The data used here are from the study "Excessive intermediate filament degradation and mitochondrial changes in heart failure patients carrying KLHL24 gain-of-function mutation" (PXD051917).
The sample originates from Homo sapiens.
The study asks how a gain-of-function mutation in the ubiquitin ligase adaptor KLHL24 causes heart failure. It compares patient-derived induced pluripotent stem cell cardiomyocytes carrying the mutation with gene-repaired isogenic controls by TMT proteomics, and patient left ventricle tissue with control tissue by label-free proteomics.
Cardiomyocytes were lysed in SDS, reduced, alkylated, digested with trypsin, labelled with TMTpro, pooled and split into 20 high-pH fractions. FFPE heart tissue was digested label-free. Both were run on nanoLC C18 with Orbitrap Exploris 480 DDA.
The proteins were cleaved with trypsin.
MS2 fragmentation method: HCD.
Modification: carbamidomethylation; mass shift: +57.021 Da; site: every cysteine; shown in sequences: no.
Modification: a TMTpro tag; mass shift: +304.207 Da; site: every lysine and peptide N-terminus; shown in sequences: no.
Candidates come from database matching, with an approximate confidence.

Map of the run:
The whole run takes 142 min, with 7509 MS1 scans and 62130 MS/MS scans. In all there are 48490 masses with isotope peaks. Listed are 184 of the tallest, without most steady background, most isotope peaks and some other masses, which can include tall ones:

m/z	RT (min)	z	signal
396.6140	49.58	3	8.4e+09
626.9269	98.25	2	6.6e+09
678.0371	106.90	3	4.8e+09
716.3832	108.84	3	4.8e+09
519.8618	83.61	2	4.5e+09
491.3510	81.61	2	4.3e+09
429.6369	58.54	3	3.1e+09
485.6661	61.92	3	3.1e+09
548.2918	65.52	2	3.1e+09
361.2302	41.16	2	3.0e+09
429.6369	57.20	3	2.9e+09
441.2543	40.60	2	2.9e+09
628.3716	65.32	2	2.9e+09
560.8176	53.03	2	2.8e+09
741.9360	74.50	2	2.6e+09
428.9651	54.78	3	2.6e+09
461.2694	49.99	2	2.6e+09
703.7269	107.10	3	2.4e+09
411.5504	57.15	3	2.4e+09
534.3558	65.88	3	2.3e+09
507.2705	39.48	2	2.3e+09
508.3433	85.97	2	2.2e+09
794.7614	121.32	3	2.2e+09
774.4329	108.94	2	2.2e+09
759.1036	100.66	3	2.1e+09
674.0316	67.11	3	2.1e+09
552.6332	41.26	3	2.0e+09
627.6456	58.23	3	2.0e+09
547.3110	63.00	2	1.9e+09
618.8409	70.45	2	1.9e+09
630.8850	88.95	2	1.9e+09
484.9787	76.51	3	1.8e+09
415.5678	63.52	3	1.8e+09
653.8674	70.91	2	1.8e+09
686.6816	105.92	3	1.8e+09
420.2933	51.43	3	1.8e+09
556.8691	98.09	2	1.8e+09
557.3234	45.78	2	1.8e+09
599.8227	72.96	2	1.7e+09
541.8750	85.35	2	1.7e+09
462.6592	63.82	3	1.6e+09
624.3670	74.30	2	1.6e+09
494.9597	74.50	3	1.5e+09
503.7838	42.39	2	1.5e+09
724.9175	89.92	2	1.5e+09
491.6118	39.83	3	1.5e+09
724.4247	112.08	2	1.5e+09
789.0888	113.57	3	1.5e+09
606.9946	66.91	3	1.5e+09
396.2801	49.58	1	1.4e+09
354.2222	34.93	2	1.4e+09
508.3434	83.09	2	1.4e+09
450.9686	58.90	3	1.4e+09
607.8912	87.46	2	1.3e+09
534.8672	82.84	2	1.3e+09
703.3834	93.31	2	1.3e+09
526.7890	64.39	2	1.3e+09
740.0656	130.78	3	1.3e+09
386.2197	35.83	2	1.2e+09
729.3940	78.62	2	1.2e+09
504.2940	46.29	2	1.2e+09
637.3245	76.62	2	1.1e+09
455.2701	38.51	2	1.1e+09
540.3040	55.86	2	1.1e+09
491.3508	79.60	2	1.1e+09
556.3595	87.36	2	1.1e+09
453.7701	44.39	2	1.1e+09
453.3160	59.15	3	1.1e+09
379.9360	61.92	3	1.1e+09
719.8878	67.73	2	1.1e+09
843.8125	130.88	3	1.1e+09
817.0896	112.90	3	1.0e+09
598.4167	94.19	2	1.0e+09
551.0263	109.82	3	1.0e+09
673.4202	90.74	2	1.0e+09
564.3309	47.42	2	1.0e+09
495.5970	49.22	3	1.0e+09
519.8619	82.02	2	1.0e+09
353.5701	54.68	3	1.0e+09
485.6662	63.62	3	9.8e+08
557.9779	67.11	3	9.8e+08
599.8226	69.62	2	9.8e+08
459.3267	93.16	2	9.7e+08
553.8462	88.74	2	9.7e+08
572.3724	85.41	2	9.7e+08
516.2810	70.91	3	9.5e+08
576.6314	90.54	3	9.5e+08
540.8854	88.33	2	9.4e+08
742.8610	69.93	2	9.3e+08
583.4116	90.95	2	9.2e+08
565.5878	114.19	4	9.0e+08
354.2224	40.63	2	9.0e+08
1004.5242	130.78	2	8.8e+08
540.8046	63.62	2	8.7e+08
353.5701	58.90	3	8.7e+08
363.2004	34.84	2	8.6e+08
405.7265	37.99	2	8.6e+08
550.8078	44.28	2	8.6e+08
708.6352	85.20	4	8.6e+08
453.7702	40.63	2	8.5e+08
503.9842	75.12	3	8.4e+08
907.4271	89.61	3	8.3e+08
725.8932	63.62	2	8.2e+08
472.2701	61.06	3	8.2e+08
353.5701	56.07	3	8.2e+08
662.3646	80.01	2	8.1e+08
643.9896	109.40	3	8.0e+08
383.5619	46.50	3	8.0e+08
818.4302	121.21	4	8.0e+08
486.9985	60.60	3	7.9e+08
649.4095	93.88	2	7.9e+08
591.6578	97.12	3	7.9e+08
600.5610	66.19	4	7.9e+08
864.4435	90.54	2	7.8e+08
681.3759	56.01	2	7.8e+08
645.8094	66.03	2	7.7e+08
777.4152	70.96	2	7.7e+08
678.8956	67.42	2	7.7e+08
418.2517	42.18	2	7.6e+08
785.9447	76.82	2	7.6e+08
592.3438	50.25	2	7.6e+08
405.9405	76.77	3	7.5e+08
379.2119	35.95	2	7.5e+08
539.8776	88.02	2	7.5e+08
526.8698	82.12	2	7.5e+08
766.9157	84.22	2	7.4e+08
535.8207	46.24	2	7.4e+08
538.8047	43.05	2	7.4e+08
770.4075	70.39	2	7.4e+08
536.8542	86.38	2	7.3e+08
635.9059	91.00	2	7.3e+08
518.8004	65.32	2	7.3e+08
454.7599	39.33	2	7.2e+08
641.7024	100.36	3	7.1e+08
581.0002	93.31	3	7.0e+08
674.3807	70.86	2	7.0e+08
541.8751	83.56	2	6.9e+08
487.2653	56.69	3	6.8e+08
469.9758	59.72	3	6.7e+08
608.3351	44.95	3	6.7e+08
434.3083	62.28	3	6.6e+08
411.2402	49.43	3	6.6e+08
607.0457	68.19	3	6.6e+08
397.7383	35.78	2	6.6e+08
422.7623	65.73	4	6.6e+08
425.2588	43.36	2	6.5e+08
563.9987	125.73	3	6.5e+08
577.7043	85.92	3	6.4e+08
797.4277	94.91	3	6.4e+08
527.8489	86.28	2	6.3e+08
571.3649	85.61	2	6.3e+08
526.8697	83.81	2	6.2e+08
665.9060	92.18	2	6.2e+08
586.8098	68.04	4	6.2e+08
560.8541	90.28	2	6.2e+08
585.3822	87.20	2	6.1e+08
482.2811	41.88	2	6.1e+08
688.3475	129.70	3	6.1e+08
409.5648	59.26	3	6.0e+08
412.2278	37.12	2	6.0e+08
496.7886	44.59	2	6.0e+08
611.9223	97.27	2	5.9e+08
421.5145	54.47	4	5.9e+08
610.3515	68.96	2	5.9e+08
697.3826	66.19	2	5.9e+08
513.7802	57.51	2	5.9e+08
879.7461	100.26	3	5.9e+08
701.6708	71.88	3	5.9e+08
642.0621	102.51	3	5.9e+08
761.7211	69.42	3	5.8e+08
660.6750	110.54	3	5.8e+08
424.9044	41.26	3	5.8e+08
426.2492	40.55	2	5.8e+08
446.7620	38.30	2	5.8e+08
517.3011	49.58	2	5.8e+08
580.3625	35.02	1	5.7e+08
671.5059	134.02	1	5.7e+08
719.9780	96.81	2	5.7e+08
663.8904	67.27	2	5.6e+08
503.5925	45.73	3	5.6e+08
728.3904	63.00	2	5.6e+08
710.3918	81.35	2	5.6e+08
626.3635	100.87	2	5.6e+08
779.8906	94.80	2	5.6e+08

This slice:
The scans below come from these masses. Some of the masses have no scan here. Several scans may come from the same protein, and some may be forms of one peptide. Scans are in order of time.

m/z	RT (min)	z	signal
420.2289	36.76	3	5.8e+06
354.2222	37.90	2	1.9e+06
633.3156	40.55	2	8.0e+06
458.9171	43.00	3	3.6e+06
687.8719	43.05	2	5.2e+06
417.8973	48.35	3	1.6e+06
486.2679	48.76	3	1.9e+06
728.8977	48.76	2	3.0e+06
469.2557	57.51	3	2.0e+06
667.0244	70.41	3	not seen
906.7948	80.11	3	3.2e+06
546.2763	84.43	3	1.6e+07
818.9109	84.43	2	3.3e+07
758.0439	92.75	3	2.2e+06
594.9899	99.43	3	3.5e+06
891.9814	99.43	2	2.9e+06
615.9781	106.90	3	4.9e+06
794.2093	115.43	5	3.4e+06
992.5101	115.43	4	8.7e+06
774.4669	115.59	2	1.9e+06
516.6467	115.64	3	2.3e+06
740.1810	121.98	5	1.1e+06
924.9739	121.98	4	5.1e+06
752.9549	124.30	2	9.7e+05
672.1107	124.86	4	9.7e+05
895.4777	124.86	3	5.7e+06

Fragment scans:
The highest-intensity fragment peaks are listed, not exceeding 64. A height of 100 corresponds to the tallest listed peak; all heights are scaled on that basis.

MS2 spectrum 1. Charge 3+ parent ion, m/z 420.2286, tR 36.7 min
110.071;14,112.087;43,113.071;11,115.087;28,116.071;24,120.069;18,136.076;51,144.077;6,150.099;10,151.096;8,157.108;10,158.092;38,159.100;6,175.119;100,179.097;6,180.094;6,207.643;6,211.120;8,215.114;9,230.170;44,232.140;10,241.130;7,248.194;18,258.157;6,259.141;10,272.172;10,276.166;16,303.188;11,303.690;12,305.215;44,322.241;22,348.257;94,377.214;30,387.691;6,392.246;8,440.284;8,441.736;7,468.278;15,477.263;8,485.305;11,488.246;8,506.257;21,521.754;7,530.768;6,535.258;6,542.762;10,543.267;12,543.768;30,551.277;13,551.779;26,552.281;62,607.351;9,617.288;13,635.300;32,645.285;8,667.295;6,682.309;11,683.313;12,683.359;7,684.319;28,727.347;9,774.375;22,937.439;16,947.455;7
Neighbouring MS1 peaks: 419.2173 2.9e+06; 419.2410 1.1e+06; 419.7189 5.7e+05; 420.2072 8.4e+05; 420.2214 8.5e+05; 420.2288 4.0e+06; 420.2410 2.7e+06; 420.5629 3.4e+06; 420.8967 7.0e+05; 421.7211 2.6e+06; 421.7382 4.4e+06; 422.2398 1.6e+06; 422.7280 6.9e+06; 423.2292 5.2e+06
Interpreted peaks: y1 +R 175.119, y2 +T 276.166, y3 +T 377.214, y4 +E 506.257, y5 +E 635.300, b1 +Y 468.278, b4²⁺ +REE 441.736, y1-H2O 157.108, y1-NH3 158.092, y2-H2O 258.157, y2-NH3 259.141, y4-H2O 488.246, y5-H2O 617.288, y6-NH3 774.375, y6-NH3²⁺ 387.691, b2-NH3 607.351, b2-H2O²⁺ 303.690, a1 440.284, Imm-R-NH3 112.087, Imm-Y 136.076, cleaved tag 305.215
Sequences that fit:
- YREETTR (99%)
Protein: Vacuolar protein sorting-associated protein 11 homolog (VPS11, Q9H270)

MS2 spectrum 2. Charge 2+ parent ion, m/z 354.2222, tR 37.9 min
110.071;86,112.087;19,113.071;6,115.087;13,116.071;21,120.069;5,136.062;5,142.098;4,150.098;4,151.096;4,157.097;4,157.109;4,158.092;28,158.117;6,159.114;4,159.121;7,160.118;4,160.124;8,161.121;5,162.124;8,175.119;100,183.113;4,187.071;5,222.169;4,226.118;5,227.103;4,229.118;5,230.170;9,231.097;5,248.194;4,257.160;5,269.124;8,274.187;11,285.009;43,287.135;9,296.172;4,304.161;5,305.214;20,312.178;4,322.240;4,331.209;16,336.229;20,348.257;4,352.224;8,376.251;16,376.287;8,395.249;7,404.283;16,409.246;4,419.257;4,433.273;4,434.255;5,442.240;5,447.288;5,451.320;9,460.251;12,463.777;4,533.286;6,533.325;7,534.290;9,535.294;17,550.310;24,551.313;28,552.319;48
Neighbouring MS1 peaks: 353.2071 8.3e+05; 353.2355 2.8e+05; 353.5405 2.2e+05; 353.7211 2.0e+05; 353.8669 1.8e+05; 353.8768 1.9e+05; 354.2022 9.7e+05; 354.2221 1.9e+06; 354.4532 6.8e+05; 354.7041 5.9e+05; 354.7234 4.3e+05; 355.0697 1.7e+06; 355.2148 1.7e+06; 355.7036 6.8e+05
Interpreted peaks: -
Sequences that fit: no confident match

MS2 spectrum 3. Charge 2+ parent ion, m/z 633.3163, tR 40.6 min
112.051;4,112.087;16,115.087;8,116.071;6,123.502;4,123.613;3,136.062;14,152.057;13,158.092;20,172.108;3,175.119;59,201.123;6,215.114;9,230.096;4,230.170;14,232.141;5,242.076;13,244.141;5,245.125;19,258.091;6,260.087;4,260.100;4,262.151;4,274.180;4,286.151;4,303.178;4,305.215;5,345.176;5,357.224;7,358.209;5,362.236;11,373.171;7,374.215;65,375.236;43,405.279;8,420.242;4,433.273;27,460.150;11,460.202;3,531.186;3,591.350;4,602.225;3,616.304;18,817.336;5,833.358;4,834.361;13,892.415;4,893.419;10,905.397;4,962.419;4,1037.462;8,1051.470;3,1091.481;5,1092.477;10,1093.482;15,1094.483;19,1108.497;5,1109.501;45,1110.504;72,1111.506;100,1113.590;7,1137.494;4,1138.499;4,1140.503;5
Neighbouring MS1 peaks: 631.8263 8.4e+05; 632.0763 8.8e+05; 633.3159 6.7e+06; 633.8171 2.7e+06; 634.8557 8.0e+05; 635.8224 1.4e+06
Interpreted peaks: y1 +R 175.119, y2 +G 232.141, y3 +A 303.178, y4 +A 374.215, y5²⁺ +D 245.125, y8 +PCS 833.358, b1 +G 362.236, b2 +A 433.273, b6 892.415, y1-NH3 158.092, y2-NH3 215.114, y3-NH3 286.151, a2 405.279, internal-PCSD 460.150, internal-PCSDA 531.186, internal-PCSDAA 602.225, Imm-R-NH3 112.087, cleaved tag 305.215
Sequences that fit:
- GAPCSDAAGR (99%)
Protein: Di-N-acetylchitobiase (CTBS, Q01459)

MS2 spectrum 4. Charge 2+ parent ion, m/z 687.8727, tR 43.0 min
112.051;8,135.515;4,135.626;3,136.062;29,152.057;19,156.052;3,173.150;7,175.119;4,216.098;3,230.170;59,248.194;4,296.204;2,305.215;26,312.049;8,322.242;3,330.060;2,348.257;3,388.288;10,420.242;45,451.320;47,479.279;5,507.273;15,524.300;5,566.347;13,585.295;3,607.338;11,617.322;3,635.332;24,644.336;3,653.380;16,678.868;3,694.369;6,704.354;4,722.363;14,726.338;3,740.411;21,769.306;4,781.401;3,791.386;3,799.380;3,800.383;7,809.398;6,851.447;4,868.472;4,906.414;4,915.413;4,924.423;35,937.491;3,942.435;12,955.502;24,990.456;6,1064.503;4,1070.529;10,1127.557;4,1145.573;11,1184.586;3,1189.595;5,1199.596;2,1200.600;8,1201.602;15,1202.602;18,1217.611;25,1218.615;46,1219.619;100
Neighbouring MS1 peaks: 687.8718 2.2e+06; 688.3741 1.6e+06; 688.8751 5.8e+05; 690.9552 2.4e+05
Interpreted peaks: y1 +K 451.320, y2 +D 566.347, y3 +S 653.380, y4 +S 740.411, y5 +Q 868.472, y6 +S 955.502, b1 +D 420.242, b2 +S 507.273, b3 +Q 635.332, b4 +S 722.363, b5 +S 809.398, b6 +D 924.423, y5-NH3 851.447, y6-H2O 937.491, b3-H2O 617.322, b4-H2O 704.354, b5-H2O 791.386, b6-H2O 906.414, a2 479.279, a3 607.338, a4 694.369, a5 781.401, p-H2O²⁺ 678.868, cleaved tag 305.215
Sequences that fit:
- DSQSSDK (99%)
Protein: Vacuolar protein sorting-associated protein 11 homolog (VPS11, Q9H270)

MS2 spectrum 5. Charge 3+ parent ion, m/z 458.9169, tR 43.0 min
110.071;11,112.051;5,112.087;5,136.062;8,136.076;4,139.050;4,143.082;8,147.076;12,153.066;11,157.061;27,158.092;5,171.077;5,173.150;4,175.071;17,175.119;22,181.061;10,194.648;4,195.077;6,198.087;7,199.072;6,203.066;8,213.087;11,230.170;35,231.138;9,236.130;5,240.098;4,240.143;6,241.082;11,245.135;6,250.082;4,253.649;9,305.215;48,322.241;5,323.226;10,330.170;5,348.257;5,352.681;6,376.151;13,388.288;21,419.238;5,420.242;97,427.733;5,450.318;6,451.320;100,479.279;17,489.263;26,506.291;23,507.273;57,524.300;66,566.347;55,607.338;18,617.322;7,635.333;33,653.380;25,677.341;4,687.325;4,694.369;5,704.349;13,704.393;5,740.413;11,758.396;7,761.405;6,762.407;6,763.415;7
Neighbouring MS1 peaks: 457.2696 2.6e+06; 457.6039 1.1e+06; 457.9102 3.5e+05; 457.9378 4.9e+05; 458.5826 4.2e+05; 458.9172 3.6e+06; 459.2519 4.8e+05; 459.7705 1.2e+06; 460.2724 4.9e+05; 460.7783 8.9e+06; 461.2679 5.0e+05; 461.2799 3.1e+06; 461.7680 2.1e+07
Same neutral mass as scan 4, in a different charge state and at about the same time. Recurring here: that scan's b1, b2, b3, y1, y2, y3 and y4.
Interpreted peaks: y1 +K 451.320, y2 +D 566.347, y3 +S 653.380, y4 +S 740.413, b1 +D 420.242, b2 +S 507.273, b3 +Q 635.333, b2-H2O 489.263, b3-H2O 617.322, b4-H2O 704.349, a2 479.279, a3 607.338, internal-SS-CO 147.076, internal-SS-H2O 157.061, internal-SS 175.071, internal-SD 203.066, cleaved tag 305.215
Sequences that fit:
- DSQSSDK (99%)
Protein: Vacuolar protein sorting-associated protein 11 homolog (VPS11, Q9H270)

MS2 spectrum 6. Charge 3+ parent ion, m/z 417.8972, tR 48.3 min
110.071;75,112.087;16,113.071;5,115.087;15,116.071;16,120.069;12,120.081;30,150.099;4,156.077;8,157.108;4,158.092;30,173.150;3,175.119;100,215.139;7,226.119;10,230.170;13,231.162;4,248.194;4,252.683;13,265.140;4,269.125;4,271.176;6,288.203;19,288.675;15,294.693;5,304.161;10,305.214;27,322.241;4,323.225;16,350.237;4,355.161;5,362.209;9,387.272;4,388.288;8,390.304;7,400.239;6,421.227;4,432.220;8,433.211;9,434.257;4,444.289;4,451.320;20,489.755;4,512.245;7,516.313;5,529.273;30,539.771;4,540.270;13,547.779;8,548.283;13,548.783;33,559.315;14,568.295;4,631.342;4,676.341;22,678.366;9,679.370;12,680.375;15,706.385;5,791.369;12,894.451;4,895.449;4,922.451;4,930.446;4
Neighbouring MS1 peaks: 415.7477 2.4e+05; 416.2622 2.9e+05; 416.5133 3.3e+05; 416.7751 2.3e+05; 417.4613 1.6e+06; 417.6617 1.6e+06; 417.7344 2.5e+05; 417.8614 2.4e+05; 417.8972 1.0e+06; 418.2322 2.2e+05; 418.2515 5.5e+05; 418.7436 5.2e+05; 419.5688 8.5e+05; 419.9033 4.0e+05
Interpreted peaks: y1 +R 175.119, y2 +E 304.161, y3 +Q 432.220, y4 +P 529.273, y4²⁺ 265.140, y5 +F 676.341, y5³⁺ 226.119, y6 +D 791.369, b1²⁺ +R 231.162, b2²⁺ +D 288.675, b3²⁺ +F 362.209, y1-H2O 157.108, y1-NH3 158.092, y4-NH3 512.245, b2-NH3 559.315, b3-NH3 706.385, internal-PQE 355.161, Imm-R-NH3 112.087, Imm-F 120.081, cleaved tag 305.214
Sequences that fit:
- RDFPQER (99%)
Protein: CCR4-NOT transcription complex subunit 1 (CNOT1, A5YKK6)

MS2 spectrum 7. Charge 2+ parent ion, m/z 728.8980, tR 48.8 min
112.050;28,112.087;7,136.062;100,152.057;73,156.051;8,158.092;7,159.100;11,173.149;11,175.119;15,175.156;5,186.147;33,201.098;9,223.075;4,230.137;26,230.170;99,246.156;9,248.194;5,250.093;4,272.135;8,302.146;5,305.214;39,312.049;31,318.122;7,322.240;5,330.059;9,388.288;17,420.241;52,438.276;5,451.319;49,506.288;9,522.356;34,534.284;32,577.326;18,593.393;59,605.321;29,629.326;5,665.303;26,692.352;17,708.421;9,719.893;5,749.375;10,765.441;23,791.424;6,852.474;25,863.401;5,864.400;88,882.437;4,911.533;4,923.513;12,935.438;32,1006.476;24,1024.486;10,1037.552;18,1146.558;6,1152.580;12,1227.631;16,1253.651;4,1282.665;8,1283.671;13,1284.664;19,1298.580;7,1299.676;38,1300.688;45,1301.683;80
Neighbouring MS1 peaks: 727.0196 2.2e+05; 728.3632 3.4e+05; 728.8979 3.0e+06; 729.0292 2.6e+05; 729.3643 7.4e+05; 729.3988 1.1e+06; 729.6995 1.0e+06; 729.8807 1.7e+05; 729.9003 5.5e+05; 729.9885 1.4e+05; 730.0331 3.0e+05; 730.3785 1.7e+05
Interpreted peaks: y1 +K 451.319, y2 +A 522.356, y3 +A 593.393, y4 +D 708.421, y5 +G 765.441, y6 +S 852.474, y7 +A 923.513, y8 +N 1037.552, b1 +D 420.241, b2 +N 534.284, b3 +A 605.321, b4 +S 692.352, b5 +G 749.375, b6 +D 864.400, b7 +A 935.438, b8 +A 1006.476, a2 506.288, a3 577.326, p-H2O²⁺ 719.893, cleaved tag 305.214
Sequences that fit:
- DNASGDAAK (99%)
Protein: Egl nine homolog 1 (EGLN1, Q9GZT9)

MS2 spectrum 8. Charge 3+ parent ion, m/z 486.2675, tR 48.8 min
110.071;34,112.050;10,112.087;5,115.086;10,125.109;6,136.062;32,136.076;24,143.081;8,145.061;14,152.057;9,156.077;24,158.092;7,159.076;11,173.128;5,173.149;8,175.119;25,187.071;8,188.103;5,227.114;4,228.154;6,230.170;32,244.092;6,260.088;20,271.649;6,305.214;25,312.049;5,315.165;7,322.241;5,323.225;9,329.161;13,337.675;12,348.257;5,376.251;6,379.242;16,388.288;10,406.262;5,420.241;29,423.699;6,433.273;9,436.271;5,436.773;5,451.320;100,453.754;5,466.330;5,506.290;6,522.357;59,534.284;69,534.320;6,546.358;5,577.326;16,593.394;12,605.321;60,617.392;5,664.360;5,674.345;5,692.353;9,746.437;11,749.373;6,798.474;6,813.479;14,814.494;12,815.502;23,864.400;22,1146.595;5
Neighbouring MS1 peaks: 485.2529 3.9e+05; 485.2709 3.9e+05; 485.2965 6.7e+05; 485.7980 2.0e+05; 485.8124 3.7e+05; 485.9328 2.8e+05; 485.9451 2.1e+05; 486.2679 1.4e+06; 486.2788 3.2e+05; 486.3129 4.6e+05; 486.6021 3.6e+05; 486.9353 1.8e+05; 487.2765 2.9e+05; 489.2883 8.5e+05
Same neutral mass as scan 7, at another charge and at about the same time. Recurring here: that scan's b2, b3, b4, b5, b6, y1, y2 and y3.
Interpreted peaks: y1 +K 451.320, y2 +A 522.357, y3 +A 593.394, b1 +D 420.241, b2 +N 534.284, b3 +A 605.321, b4 +S 692.353, b5 +G 749.373, b6 +D 864.400, b4-H2O 674.345, a2 506.290, a3 577.326, a4 664.360, internal-AA-CO 115.086, internal-AA 143.081, internal-SG 145.061, internal-AS 159.076, internal-DA 187.071, internal-GDA 244.092, internal-SGD 260.088, cleaved tag 305.214
Sequences that fit:
- DNASGDAAK (99%)
Protein: Egl nine homolog 1 (EGLN1, Q9GZT9)

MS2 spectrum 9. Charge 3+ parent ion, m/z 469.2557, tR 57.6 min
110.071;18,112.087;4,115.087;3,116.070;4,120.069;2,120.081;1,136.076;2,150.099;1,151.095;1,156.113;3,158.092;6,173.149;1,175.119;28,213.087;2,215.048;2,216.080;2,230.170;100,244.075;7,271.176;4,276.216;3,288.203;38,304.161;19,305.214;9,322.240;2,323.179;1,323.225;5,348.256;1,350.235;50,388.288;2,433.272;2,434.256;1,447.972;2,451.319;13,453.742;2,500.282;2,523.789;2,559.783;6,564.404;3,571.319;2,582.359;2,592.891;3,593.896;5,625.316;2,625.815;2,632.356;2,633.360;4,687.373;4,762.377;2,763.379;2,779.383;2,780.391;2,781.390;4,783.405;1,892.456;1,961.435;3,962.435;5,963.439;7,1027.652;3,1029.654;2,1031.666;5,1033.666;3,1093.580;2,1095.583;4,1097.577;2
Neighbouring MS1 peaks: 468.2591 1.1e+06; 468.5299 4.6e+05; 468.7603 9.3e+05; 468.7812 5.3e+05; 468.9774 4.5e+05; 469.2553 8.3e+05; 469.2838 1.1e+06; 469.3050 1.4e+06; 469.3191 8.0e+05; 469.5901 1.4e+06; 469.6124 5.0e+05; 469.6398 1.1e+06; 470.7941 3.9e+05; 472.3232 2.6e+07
Interpreted peaks: y1 +R 175.119, y2 +L 288.203, y4 +PD 500.282, y5 +A 571.319, b1 +E 434.256, b5²⁺ 453.742, b7²⁺ +PD 559.783, y1-NH3 158.092, y2-NH3 271.176, b3-NH3 687.373, Imm-R-NH3 112.087, cleaved tag 305.214
Sequences that fit:
- ERNMAPDLR (99%)
Protein: Alpha-adducin (ADD1, P35611)

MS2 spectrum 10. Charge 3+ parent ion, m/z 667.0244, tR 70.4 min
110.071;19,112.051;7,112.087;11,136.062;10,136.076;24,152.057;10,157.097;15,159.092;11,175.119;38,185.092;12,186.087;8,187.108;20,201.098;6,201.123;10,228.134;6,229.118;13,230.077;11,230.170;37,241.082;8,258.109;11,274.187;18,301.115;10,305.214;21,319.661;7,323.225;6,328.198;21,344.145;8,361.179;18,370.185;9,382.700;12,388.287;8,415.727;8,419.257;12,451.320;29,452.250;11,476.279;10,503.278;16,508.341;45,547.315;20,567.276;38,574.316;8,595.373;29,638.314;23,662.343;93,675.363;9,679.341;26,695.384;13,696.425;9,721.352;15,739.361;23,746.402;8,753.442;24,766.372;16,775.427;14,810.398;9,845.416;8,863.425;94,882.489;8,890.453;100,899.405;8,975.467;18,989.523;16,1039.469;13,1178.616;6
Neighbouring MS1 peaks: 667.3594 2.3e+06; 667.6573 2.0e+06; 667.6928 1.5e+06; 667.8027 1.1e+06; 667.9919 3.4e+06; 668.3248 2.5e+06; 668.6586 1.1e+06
Interpreted peaks: y1 +K 451.320, y2 +G 508.341, y3 +S 595.373, y4 +T 696.425, y5 +G 753.442, y6 +E 882.489, b1 +N 419.257, b2 +G 476.279, b3 +A 547.315, b4 +D 662.343, b5 +I 775.427, b6 +D 890.453, b7 +V 989.523, internal-DID 344.145, cleaved tag 305.214
Sequences that fit:
- NGADIDVQEGTSGK (99%)
Protein: NF-kappa-B inhibitor epsilon (NFKBIE, O00221)

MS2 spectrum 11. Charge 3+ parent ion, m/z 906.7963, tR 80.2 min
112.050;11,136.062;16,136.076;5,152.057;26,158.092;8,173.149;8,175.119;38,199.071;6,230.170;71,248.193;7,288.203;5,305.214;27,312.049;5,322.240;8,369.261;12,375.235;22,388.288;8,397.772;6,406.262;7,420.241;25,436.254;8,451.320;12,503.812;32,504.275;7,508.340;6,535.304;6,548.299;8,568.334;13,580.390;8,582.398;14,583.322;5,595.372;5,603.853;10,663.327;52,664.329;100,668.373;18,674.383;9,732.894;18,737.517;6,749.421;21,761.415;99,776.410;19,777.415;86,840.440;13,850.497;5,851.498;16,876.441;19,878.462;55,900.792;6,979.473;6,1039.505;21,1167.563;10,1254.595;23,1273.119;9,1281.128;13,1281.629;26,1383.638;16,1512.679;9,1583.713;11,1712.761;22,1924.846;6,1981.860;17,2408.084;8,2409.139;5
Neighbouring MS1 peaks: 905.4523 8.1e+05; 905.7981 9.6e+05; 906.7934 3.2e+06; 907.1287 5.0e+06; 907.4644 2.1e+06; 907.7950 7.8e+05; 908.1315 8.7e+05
Interpreted peaks: y1 +R 175.119, y2 +L 288.203, y3 +S 375.235, y4 +E 504.275, y6 +GI 674.383, y7 +S 761.415, y8 +D 876.441, y9 +Y 1039.505, y10 +Q 1167.563, y11 +S 1254.595, y12 +E 1383.638, y13 +E 1512.679, y14 +A 1583.713, y15 +E 1712.761, y17 +PD 1924.846, y18 +G 1981.860, b1 +K 737.517, b1²⁺ 369.261, b2²⁺ +G 397.772, b4²⁺ +PD 503.812, b5²⁺ +E 568.334, b6²⁺ +A 603.853, b7²⁺ +E 668.373, b8²⁺ +E 732.894, b9²⁺ +S 776.410, b10²⁺ +Q 840.440, y1-NH3 158.092, p-H2O³⁺ 900.792, Imm-Y 136.076, cleaved tag 305.214
Sequences that fit:
- KGPDEAEESQYDSGIESLR (99%)
Protein: NF-kappa-B inhibitor epsilon (NFKBIE, O00221)

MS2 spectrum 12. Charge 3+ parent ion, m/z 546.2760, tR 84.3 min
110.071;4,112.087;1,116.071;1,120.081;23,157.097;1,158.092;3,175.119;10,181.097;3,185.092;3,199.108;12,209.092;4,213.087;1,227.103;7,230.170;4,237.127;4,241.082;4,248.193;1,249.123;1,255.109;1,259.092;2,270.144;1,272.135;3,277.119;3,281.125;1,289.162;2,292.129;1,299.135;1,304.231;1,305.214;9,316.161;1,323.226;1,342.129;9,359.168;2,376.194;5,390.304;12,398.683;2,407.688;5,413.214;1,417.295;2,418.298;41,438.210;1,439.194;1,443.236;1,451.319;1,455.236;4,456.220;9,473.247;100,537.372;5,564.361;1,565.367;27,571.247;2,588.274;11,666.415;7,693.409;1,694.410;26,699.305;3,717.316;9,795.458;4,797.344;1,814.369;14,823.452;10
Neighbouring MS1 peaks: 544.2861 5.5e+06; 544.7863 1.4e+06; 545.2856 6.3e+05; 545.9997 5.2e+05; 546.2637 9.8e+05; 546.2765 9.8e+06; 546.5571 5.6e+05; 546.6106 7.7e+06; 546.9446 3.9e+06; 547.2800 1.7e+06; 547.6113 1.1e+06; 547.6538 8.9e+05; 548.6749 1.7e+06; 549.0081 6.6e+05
Interpreted peaks: y1 +R 175.119, y2 +N 289.162, y3 +S 376.194, y4 +P 473.247, y4²⁺ 237.127, y5 +D 588.274, y6 +E 717.316, y7 +P 814.369, y7²⁺ 407.688, b1 +L 418.298, b2 +F 565.367, b3 +E 694.410, b4 +E 823.452, y1-NH3 158.092, y2-NH3 272.135, y4-H2O 455.236, y4-NH3 456.220, y5-NH3 571.247, y6-H2O 699.305, y7-NH3 797.344, y7-H2O²⁺ 398.683, a1 390.304, a2 537.372, a3 666.415, a4 795.458, internal-PS-CO 157.097, internal-PS 185.092, internal-EP-CO 199.108, internal-EP-H2O 209.092, internal-DP 213.087, internal-EP 227.103, internal-EE-H2O 241.082, internal-FE-CO 249.123, internal-EE 259.092, internal-FE 277.119, internal-PSN-H2O 281.125, internal-PSN 299.135, internal-PED 342.129, Imm-R-NH3 112.087, Imm-F 120.081, cleaved tag 305.214
Sequences that fit:
- LFEEPEDPSNR (99%)
Protein: Serine/threonine-protein phosphatase 2A 55 kDa regulatory subunit B alpha isoform (PPP2R2A, P63151) (or a close relative)

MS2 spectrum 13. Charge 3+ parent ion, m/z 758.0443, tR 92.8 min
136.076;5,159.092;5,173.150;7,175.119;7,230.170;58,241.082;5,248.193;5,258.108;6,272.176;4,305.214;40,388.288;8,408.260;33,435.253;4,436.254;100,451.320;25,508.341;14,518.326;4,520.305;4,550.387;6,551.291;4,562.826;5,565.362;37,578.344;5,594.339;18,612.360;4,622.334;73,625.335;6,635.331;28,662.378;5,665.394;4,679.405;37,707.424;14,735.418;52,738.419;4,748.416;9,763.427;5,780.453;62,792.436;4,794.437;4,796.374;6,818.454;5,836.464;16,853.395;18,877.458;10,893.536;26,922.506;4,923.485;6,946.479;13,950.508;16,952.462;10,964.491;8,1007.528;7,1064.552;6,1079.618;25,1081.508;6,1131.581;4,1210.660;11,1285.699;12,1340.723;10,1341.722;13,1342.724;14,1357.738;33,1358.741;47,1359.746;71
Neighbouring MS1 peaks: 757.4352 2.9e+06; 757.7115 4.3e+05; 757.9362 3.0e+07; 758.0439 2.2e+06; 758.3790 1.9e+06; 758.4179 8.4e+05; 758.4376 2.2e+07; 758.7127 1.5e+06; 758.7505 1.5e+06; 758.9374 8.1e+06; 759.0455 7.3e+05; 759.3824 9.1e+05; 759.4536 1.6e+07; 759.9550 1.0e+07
Interpreted peaks: y1 +R 175.119, y6 796.374, y7 +G 853.395, y8 +V 952.462, y9 +E 1081.508, b2 +SQ 520.305, b3 +D 635.331, b4 +L 748.416, b5 +E 877.458, b6 +S 964.491, b6-H2O 946.479, Imm-Y 136.076, Imm-W 159.092, cleaved tag 305.214
Sequences that fit:
- SQDLESVQEVGGSYWQR (90%)
Protein: HEAT repeat-containing protein 1 (HEATR1, Q9H583)
Probably co-isolated: MWITNGGK, charge 2, m/z 757.94; its peaks: y1 451.320, y2 508.341, y3 565.362, b2 622.334, y4 679.405, b3 735.418, y5 780.453, b4 836.464, y6 893.536, b5 950.508, b6 1007.528, b7 1064.552, y7 1079.618

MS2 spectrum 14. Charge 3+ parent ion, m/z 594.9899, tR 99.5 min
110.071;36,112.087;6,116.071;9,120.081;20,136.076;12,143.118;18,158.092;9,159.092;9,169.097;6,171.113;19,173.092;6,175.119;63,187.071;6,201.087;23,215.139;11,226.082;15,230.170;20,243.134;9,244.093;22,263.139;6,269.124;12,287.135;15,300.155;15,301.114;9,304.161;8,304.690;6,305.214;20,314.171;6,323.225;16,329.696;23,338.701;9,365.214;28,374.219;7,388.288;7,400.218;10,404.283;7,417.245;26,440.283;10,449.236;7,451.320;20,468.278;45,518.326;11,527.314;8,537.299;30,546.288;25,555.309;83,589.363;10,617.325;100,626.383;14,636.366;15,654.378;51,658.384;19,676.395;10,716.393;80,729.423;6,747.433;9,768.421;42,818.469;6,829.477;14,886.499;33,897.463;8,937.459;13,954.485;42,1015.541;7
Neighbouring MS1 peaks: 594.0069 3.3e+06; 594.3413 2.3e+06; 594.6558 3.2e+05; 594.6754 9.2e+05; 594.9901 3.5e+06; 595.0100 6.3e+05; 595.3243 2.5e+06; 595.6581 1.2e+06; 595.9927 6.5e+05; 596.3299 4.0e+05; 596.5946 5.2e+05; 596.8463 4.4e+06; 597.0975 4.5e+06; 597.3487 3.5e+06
Interpreted peaks: y1 +R 175.119, y2 +E 304.161, y3 +I 417.245, y4 +E 546.288, y5 +A 617.325, y6 +V 716.393, y7 +L 829.477, y8 +G 886.499, y9 +E 1015.541, b1 +Y 468.278, b2 +S 555.309, b3 +V 654.378, b4 +N 768.421, b5 +E 897.463, b6 +G 954.485, y1-NH3 158.092, y2-NH3 287.135, y3-NH3 400.218, b2-H2O 537.299, b3-H2O 636.366, b6-NH3 937.459, a1 440.283, a2 527.314, a3 626.383, internal-GL-CO 143.118, internal-GL 171.113, internal-AE-CO 173.092, internal-EG 187.071, internal-AE 201.087, internal-EI-CO 215.139, internal-NE-H2O 226.082, internal-EI 243.134, internal-NE 244.093, internal-EGL 300.155, internal-NEG 301.114, internal-AEI 314.171, Imm-R-NH3 112.087, Imm-Y 136.076, cleaved tag 305.214
Sequences that fit:
- YSVNEGLVAEIER (99%)
Protein: Protein NEDD1 (NEDD1, Q8NHV4)

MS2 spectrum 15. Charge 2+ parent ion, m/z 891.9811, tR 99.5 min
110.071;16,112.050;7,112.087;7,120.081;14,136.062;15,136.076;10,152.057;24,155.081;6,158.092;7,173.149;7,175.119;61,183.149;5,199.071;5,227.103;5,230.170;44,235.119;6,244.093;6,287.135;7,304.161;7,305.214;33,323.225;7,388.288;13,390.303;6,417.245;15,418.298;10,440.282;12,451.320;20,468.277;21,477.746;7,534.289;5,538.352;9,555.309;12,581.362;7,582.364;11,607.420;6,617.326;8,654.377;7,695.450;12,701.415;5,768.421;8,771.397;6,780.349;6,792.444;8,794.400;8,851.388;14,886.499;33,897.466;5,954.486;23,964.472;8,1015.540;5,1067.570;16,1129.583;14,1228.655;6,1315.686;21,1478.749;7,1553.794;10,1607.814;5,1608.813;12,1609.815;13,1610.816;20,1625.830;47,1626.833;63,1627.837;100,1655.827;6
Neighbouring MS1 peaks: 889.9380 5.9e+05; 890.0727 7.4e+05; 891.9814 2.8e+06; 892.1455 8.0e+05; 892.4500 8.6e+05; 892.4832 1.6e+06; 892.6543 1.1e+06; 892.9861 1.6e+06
The same neutral mass as scan 14, at another charge and at about the same time. Shared peaks include that scan's b5, b6, y1, y2, y3, y5, y8 and y9.
Interpreted peaks: y1 +R 175.119, y2 +E 304.161, y3 +I 417.245, y5 +AE 617.326, y8 +GLV 886.499, y9 +E 1015.540, y10 +N 1129.583, y11 +V 1228.655, y12 +S 1315.686, b1 +Y 468.277, b2 +S 555.309, b3 +V 654.377, b4 +N 768.421, b5 +E 897.466, b6 +G 954.486, b7 +L 1067.570, y1-NH3 158.092, y2-NH3 287.135, a1 440.282, Imm-R-NH3 112.087, Imm-Y 136.076, cleaved tag 305.214
Sequences that fit:
- YSVNEGLVAEIER (99%)
Protein: Protein NEDD1 (NEDD1, Q8NHV4)

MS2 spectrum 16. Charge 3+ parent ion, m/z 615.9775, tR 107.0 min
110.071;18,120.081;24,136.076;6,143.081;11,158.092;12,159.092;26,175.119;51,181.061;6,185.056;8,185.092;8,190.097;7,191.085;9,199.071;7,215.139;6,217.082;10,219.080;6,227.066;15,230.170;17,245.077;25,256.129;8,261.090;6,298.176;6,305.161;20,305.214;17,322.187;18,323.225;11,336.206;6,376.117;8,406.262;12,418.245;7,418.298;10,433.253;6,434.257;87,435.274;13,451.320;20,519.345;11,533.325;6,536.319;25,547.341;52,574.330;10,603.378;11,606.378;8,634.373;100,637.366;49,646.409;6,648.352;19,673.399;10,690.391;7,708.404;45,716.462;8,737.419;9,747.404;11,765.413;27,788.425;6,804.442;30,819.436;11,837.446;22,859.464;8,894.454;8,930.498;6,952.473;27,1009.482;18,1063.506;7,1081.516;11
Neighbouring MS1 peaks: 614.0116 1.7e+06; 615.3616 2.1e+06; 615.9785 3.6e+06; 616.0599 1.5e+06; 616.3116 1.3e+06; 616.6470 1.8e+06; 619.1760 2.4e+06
Interpreted peaks: y1 +R 175.119, y2 +F 322.187, y3 +L 435.274, y4 +T 536.319, y5 +T 637.366, y6 +A 708.404, y7 +E 837.446, y8 +D 952.473, y9 +E 1081.516, b1 +E 434.257, b2 +I 547.341, b3 +S 634.373, b4 +M 765.413, b5 +E 894.454, b6 +D 1009.482, y1-NH3 158.092, y2-NH3 305.161, y3-NH3 418.245, y6-H2O 690.391, y7-H2O 819.436, y9-H2O 1063.506, b4-H2O 747.404, a1 406.262, a2 519.345, a3 606.378, a4 737.419, internal-SM-CO 191.085, internal-TL 215.139, internal-ED-CO 217.082, internal-SM 219.080, internal-ED-H2O 227.066, internal-ED 245.077, internal-ME 261.090, internal-MED 376.117, Imm-F 120.081, cleaved tag 305.214
Sequences that fit:
- EISMEDEATTLFR (99%)
Protein: Ras GTPase-activating protein 1 (RASA1, P20936)

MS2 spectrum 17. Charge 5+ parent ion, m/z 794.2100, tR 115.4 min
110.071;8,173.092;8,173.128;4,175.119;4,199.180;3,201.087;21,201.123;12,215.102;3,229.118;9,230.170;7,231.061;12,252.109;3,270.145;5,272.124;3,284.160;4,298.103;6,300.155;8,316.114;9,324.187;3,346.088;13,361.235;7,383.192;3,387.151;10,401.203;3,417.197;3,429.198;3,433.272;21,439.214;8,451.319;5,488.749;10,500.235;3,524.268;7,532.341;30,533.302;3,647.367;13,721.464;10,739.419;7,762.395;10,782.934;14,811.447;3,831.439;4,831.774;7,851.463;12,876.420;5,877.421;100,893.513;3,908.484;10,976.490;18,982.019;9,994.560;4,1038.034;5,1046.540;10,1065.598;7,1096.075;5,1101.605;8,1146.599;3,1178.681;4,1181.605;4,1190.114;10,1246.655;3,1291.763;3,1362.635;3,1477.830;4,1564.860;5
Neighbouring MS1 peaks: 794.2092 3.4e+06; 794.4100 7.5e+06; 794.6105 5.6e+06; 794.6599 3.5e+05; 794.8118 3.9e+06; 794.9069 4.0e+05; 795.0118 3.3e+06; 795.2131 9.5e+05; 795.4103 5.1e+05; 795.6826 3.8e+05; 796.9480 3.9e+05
Interpreted peaks: y1 +R 175.119, y4 +KGG 721.464, y4²⁺ 361.235, y6 +GD 893.513, y7 +T 994.560, y8 +A 1065.598, y8²⁺ 533.302, y9 +L 1178.681, y10 +L 1291.763, y12 +GE 1477.830, y12²⁺ 739.419, y13 +S 1564.860, y13²⁺ 782.934, y14²⁺ +H 851.463, y15²⁺ +N 908.484, y16²⁺ +F 982.019, y17²⁺ +E 1046.540, y18²⁺ +V 1096.075, y19²⁺ +T 1146.599, y20²⁺ +S 1190.114, y21²⁺ +I 1246.655, y21³⁺ 831.439, b2 +GA 433.272, b3 +V 532.341, b4 +D 647.367, b5 +D 762.395, b6 +D 877.421, b7 +V 976.490, b11 1362.635, y17-NH3²⁺ 1038.034, y20-NH3²⁺ 1181.605, internal-AT 173.092, internal-IS-CO 173.128, internal-AE 201.087, internal-IS 201.123, internal-VD 215.102, internal-DI 229.118, internal-DD 231.061, internal-NH 252.109, internal-AEA 272.124, internal-EAD-H2O 298.103, internal-VAE 300.155, internal-EAD 316.114, internal-DDD 346.088, internal-AEAD 387.151, internal-STVE 417.197, internal-EADI 429.198, Imm-H 110.071, y21³⁺+i 831.774
Sequences that fit:
- GAVDDDVAEADIISTVEFNHSGELLATGDKGGR (99%)
Protein: Serine/threonine-protein phosphatase 2A 55 kDa regulatory subunit B alpha isoform (PPP2R2A, P63151)

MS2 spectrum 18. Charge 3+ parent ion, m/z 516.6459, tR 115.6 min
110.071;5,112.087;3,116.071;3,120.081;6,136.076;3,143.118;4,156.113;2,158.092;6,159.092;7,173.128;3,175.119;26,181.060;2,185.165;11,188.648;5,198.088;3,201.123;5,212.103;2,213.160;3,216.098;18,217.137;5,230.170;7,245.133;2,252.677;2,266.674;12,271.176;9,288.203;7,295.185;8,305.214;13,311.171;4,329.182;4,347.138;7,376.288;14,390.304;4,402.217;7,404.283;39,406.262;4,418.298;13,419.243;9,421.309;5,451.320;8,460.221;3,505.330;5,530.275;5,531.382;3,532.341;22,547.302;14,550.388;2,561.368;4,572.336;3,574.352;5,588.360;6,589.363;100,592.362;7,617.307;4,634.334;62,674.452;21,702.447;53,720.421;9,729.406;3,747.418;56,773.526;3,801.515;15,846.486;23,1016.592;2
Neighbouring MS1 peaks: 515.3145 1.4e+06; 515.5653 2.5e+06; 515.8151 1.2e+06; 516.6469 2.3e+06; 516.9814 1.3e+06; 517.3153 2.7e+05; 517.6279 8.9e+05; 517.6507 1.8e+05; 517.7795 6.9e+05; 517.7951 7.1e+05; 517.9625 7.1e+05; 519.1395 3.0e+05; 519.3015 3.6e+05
Interpreted peaks: y1 +R 175.119, y2 +L 288.203, y3 +M 419.243, y4 +Q 547.302, y5 +S 634.334, y6 +I 747.418, y7 +V 846.486, y9 +GL 1016.592, b1 +V 404.283, b2 +Q 532.341, b3 +G 589.363, b4 +L 702.447, b5 +V 801.515, y1-NH3 158.092, y2-NH3 271.176, y3-NH3 402.217, y4-NH3 530.275, y5-NH3 617.307, y6-H2O 729.406, b3-NH3 572.336, a1 376.288, a3 561.368, a4 674.452, internal-IS-CO 173.128, internal-LV-CO 185.165, internal-SQ-H2O 198.088, internal-IS 201.123, internal-LV 213.160, internal-SQ 216.098, internal-ML-CO 217.137, internal-ML 245.133, internal-ISQ-H2O 311.171, internal-ISQ 329.182, internal-SQM 347.138, internal-ISQM 460.221, Imm-R-NH3 112.087, cleaved tag 305.214
Sequences that fit:
- VQGLVISQMLR (99%)
Protein: Vacuolar protein sorting-associated protein 51 homolog (VPS51, Q9UID3)

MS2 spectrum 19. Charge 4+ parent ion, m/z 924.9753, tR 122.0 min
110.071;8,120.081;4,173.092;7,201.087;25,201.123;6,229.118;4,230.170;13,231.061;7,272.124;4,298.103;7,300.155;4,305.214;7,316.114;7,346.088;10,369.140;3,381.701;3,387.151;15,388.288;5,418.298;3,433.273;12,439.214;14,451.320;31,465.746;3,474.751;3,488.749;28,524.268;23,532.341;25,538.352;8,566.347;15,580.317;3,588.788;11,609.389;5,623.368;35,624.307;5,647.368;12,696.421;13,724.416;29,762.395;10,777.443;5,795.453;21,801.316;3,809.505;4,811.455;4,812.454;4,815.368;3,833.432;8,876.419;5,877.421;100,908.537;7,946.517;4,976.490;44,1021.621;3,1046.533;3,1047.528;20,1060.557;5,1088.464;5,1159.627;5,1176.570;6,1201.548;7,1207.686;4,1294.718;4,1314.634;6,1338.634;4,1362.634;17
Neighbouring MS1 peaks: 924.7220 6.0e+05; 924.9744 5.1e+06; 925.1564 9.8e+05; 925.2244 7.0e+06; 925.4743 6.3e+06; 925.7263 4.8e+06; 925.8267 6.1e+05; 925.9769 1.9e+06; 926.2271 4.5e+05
Against scan 17, this peptide measures about 270.14 Da lighter. The peaks in common include scan 17's b2, b3, b4, b5, b6, b7 and b11. Shifted by that mass: that scan's y4 to 451.320 (y1 here), y6 to 623.368 (y3 here), y7 to 724.416 (y4 here), y8 to 795.453 (y5 here), y9 to 908.537 (y6 here).
Interpreted peaks: y1 +K 451.320, y2 +D 566.347, y3 +G 623.368, y4 +T 724.416, y5 +A 795.453, y6 +L 908.537, y7 +L 1021.621, y9 +GE 1207.686, y10 +S 1294.718, b2 +GA 433.273, b3 +V 532.341, b4 +D 647.368, b5 +D 762.395, b6 +D 877.421, b7 +V 976.490, b8 +A 1047.528, b9 +E 1176.570, b11 +AD 1362.634, b23²⁺ 1338.634, y5-H2O 777.443, y17-NH3²⁺ 1046.533, internal-AT 173.092, internal-AE 201.087, internal-IS 201.123, internal-DI 229.118, internal-DD 231.061, internal-AEA 272.124, internal-EAD-H2O 298.103, internal-VAE 300.155, internal-EAD 316.114, internal-DDD 346.088, internal-AEAD 387.151, Imm-H 110.071, Imm-F 120.081, cleaved tag 305.214
Sequences that fit:
- GAVDDDVAEADIISTVEFNHSGELLATGDK (99%)
Protein: Serine/threonine-protein phosphatase 2A 55 kDa regulatory subunit B alpha isoform (PPP2R2A, P63151)

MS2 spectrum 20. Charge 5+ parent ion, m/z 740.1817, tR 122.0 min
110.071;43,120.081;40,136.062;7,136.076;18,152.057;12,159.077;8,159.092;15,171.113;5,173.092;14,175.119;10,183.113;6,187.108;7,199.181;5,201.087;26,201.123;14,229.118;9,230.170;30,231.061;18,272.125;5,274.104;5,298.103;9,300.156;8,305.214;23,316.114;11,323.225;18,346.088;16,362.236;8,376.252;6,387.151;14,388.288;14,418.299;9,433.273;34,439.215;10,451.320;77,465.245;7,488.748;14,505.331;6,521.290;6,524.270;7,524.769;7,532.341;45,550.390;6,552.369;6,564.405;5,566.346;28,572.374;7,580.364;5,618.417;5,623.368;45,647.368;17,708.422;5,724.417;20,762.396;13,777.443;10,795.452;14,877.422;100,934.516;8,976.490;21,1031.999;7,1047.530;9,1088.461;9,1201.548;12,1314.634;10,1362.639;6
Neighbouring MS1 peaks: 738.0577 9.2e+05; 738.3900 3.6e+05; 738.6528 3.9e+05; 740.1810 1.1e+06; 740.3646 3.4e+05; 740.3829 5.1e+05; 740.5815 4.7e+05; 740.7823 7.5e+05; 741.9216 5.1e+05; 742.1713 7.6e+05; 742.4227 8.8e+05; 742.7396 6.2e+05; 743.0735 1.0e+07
Same neutral mass as scan 19, at another charge and at about the same time. The peaks in common include scan 19's b7, b8, b11, y1, y2, y3, y4 and y5.
Interpreted peaks: y1 +K 451.320, y2 +D 566.346, y3 +G 623.368, y4 +T 724.417, y5 +A 795.452, b1 +G 362.236, b2 +A 433.273, b3 +V 532.341, b4 +D 647.368, b5 +D 762.396, b6 +D 877.422, b7 +V 976.490, b8 +A 1047.530, b11 +EAD 1362.639, y5-H2O 777.443, internal-TG 159.077, internal-AV 171.113, internal-AT 173.092, internal-IS-H2O 183.113, internal-AE 201.087, internal-IS 201.123, internal-DI 229.118, internal-DD 231.061, internal-AEA 272.125, internal-SGE 274.104, internal-EAD-H2O 298.103, internal-VAE 300.156, internal-EAD 316.114, internal-DDD 346.088, internal-AEAD 387.151, Imm-H 110.071, Imm-F 120.081, cleaved tag 305.214
Sequences that fit:
- GAVDDDVAEADIISTVEFNHSGELLATGDK (90%)
Protein: Serine/threonine-protein phosphatase 2A 55 kDa regulatory subunit B alpha isoform (PPP2R2A, P63151)

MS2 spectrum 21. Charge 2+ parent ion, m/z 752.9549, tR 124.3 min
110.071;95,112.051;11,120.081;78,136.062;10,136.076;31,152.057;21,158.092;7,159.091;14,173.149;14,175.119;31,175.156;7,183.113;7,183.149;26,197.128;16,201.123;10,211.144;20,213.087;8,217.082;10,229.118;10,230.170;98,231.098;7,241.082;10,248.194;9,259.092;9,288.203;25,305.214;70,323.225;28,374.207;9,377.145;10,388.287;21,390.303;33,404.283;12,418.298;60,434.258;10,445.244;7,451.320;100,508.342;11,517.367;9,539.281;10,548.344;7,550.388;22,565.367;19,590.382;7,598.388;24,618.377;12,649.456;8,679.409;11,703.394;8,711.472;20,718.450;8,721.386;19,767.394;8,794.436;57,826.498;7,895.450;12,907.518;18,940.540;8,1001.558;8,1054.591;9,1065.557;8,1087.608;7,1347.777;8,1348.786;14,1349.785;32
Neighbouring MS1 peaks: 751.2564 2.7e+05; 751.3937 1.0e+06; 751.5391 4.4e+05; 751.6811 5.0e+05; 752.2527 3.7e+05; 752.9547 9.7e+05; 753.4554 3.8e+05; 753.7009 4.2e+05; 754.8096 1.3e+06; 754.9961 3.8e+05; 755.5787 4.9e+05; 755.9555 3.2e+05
Interpreted peaks: y1 +K 451.320, y2 +F 598.388, y3 +L 711.472, y4 +D 826.498, y5 +N 940.540, y6 +F 1087.608, b1 +L 418.298, b2 +F 565.367, b3 +N 679.409, b4 +D 794.436, b5 +L 907.518, b6 +F 1054.591, a1 390.303, internal-FND 377.145, Imm-F 120.081, cleaved tag 305.214
Sequences that fit:
- LFNDLFK (99%)
Protein: Sorting nexin-14 (SNX14, Q9Y5W7)

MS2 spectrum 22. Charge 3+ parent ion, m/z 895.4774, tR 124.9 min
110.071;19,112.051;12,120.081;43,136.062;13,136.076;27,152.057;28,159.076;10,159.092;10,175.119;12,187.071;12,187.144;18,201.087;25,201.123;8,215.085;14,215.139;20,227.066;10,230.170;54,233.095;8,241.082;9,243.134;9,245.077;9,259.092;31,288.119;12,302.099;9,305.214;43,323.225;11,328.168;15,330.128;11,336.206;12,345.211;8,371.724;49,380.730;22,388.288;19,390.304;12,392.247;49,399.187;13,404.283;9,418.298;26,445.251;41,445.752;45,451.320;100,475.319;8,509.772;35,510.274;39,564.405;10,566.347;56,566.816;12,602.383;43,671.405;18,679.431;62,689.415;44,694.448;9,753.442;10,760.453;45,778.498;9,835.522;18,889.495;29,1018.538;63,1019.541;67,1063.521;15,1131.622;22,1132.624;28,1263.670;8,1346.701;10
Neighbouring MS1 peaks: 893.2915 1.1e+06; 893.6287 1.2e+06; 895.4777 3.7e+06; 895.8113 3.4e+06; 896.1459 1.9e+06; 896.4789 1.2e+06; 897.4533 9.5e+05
Interpreted peaks: y1 +K 451.320, y2 +D 566.347, y3 +L 679.431, y4 +V 778.498, y5 +G 835.522, b1 +S 392.247, b3 +PL 602.383, b4 +S 689.415, b5 +A 760.453, b6 +E 889.495, b7 +E 1018.538, b8 +L 1131.622, b4-H2O 671.405, internal-SAE 288.119, internal-DEG 302.099, internal-AEE 330.128, cleaved tag 305.214, b7+i 1019.541, b8+i 1132.624
Sequences that fit:
- SPLSAEELMTIEDEGVLDK (99%)
Protein: Smoothelin (SMTN, P53814)

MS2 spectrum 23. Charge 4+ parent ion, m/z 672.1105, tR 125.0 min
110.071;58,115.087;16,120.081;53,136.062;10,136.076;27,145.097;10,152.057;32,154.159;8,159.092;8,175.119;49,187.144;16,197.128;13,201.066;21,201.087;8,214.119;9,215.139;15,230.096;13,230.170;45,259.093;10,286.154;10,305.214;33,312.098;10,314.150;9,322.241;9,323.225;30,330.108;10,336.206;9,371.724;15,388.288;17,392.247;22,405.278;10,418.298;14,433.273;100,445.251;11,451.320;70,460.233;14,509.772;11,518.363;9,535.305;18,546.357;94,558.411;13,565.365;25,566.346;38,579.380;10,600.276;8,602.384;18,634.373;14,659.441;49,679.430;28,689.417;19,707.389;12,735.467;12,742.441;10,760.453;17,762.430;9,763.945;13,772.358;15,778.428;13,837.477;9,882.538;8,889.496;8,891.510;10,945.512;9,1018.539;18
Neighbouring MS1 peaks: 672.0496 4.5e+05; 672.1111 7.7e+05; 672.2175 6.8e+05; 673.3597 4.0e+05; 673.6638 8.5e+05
Interpreted peaks: y1 +K 451.320, y2 +D 566.346, y3 +L 679.430, b1 +S 392.247, b3 +PL 602.384, b4 +S 689.417, b5 +A 760.453, b6 +E 889.496, b7 +E 1018.539, b5-H2O 742.441, cleaved tag 305.214
Sequences that fit:
- SPLSAEELMTIEDEGVLDK with an M+1 precursor (99%)
Protein: Smoothelin (SMTN, P53814)

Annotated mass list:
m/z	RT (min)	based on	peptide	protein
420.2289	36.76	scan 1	YREETTR	VPS11
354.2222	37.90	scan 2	unassigned	-
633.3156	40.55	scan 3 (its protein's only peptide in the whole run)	GAPCSDAAGR	CTBS (rests on one peptide)
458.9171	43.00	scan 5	DSQSSDK	VPS11
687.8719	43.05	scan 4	DSQSSDK	VPS11
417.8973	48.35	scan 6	RDFPQER	CNOT1
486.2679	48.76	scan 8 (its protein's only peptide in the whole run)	DNASGDAAK	EGLN1 (rests on one peptide)
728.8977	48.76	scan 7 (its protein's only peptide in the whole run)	DNASGDAAK	EGLN1 (rests on one peptide)
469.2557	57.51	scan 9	ERNMAPDLR	ADD1
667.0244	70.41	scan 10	NGADIDVQEGTSGK	NFKBIE
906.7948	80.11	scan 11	KGPDEAEESQYDSGIESLR	NFKBIE
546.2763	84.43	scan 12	LFEEPEDPSNR	PPP2R2A (or a close relative)
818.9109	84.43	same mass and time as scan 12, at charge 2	LFEEPEDPSNR	PPP2R2A (or a close relative)
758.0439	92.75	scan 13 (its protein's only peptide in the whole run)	SQDLESVQEVGGSYWQR	HEATR1 (rests on one peptide)
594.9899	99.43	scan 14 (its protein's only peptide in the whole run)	YSVNEGLVAEIER	NEDD1 (rests on one peptide)
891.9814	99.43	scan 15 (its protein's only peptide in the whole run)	YSVNEGLVAEIER	NEDD1 (rests on one peptide)
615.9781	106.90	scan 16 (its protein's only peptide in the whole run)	EISMEDEATTLFR	RASA1 (rests on one peptide)
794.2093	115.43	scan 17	GAVDDDVAEADIISTVEFNHSGELLATGDKGGR	PPP2R2A
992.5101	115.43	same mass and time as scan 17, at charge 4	GAVDDDVAEADIISTVEFNHSGELLATGDKGGR	PPP2R2A
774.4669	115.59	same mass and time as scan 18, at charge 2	VQGLVISQMLR	VPS51
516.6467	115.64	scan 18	VQGLVISQMLR	VPS51
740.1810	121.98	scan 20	GAVDDDVAEADIISTVEFNHSGELLATGDK	PPP2R2A
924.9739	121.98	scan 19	GAVDDDVAEADIISTVEFNHSGELLATGDK	PPP2R2A
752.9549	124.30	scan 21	LFNDLFK	SNX14
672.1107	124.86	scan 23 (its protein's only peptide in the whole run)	SPLSAEELMTIEDEGVLDK with an M+1 precursor	SMTN (rests on one peptide)
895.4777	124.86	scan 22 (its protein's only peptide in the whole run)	SPLSAEELMTIEDEGVLDK	SMTN (rests on one peptide)

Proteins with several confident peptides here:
- Scans 1, 4 and 5: 2 peptides of Vacuolar protein sorting-associated protein 11 homolog (VPS11, Q9H270). These scans cover residues 302-308 and 796-802 of its 941 residues.
- Scans 10 and 11: 2 peptides of NF-kappa-B inhibitor epsilon (NFKBIE, O00221). These scans cover residues 145-163 and 392-405 of its 500 residues.
- Scans 12, 17, 19 and 20: 3 peptides of Serine/threonine-protein phosphatase 2A 55 kDa regulatory subunit B alpha isoform (PPP2R2A, P63151). These scans cover residues 19-51 and 268-278 of its 447 residues. 1 of the peptides could also come from a close relative.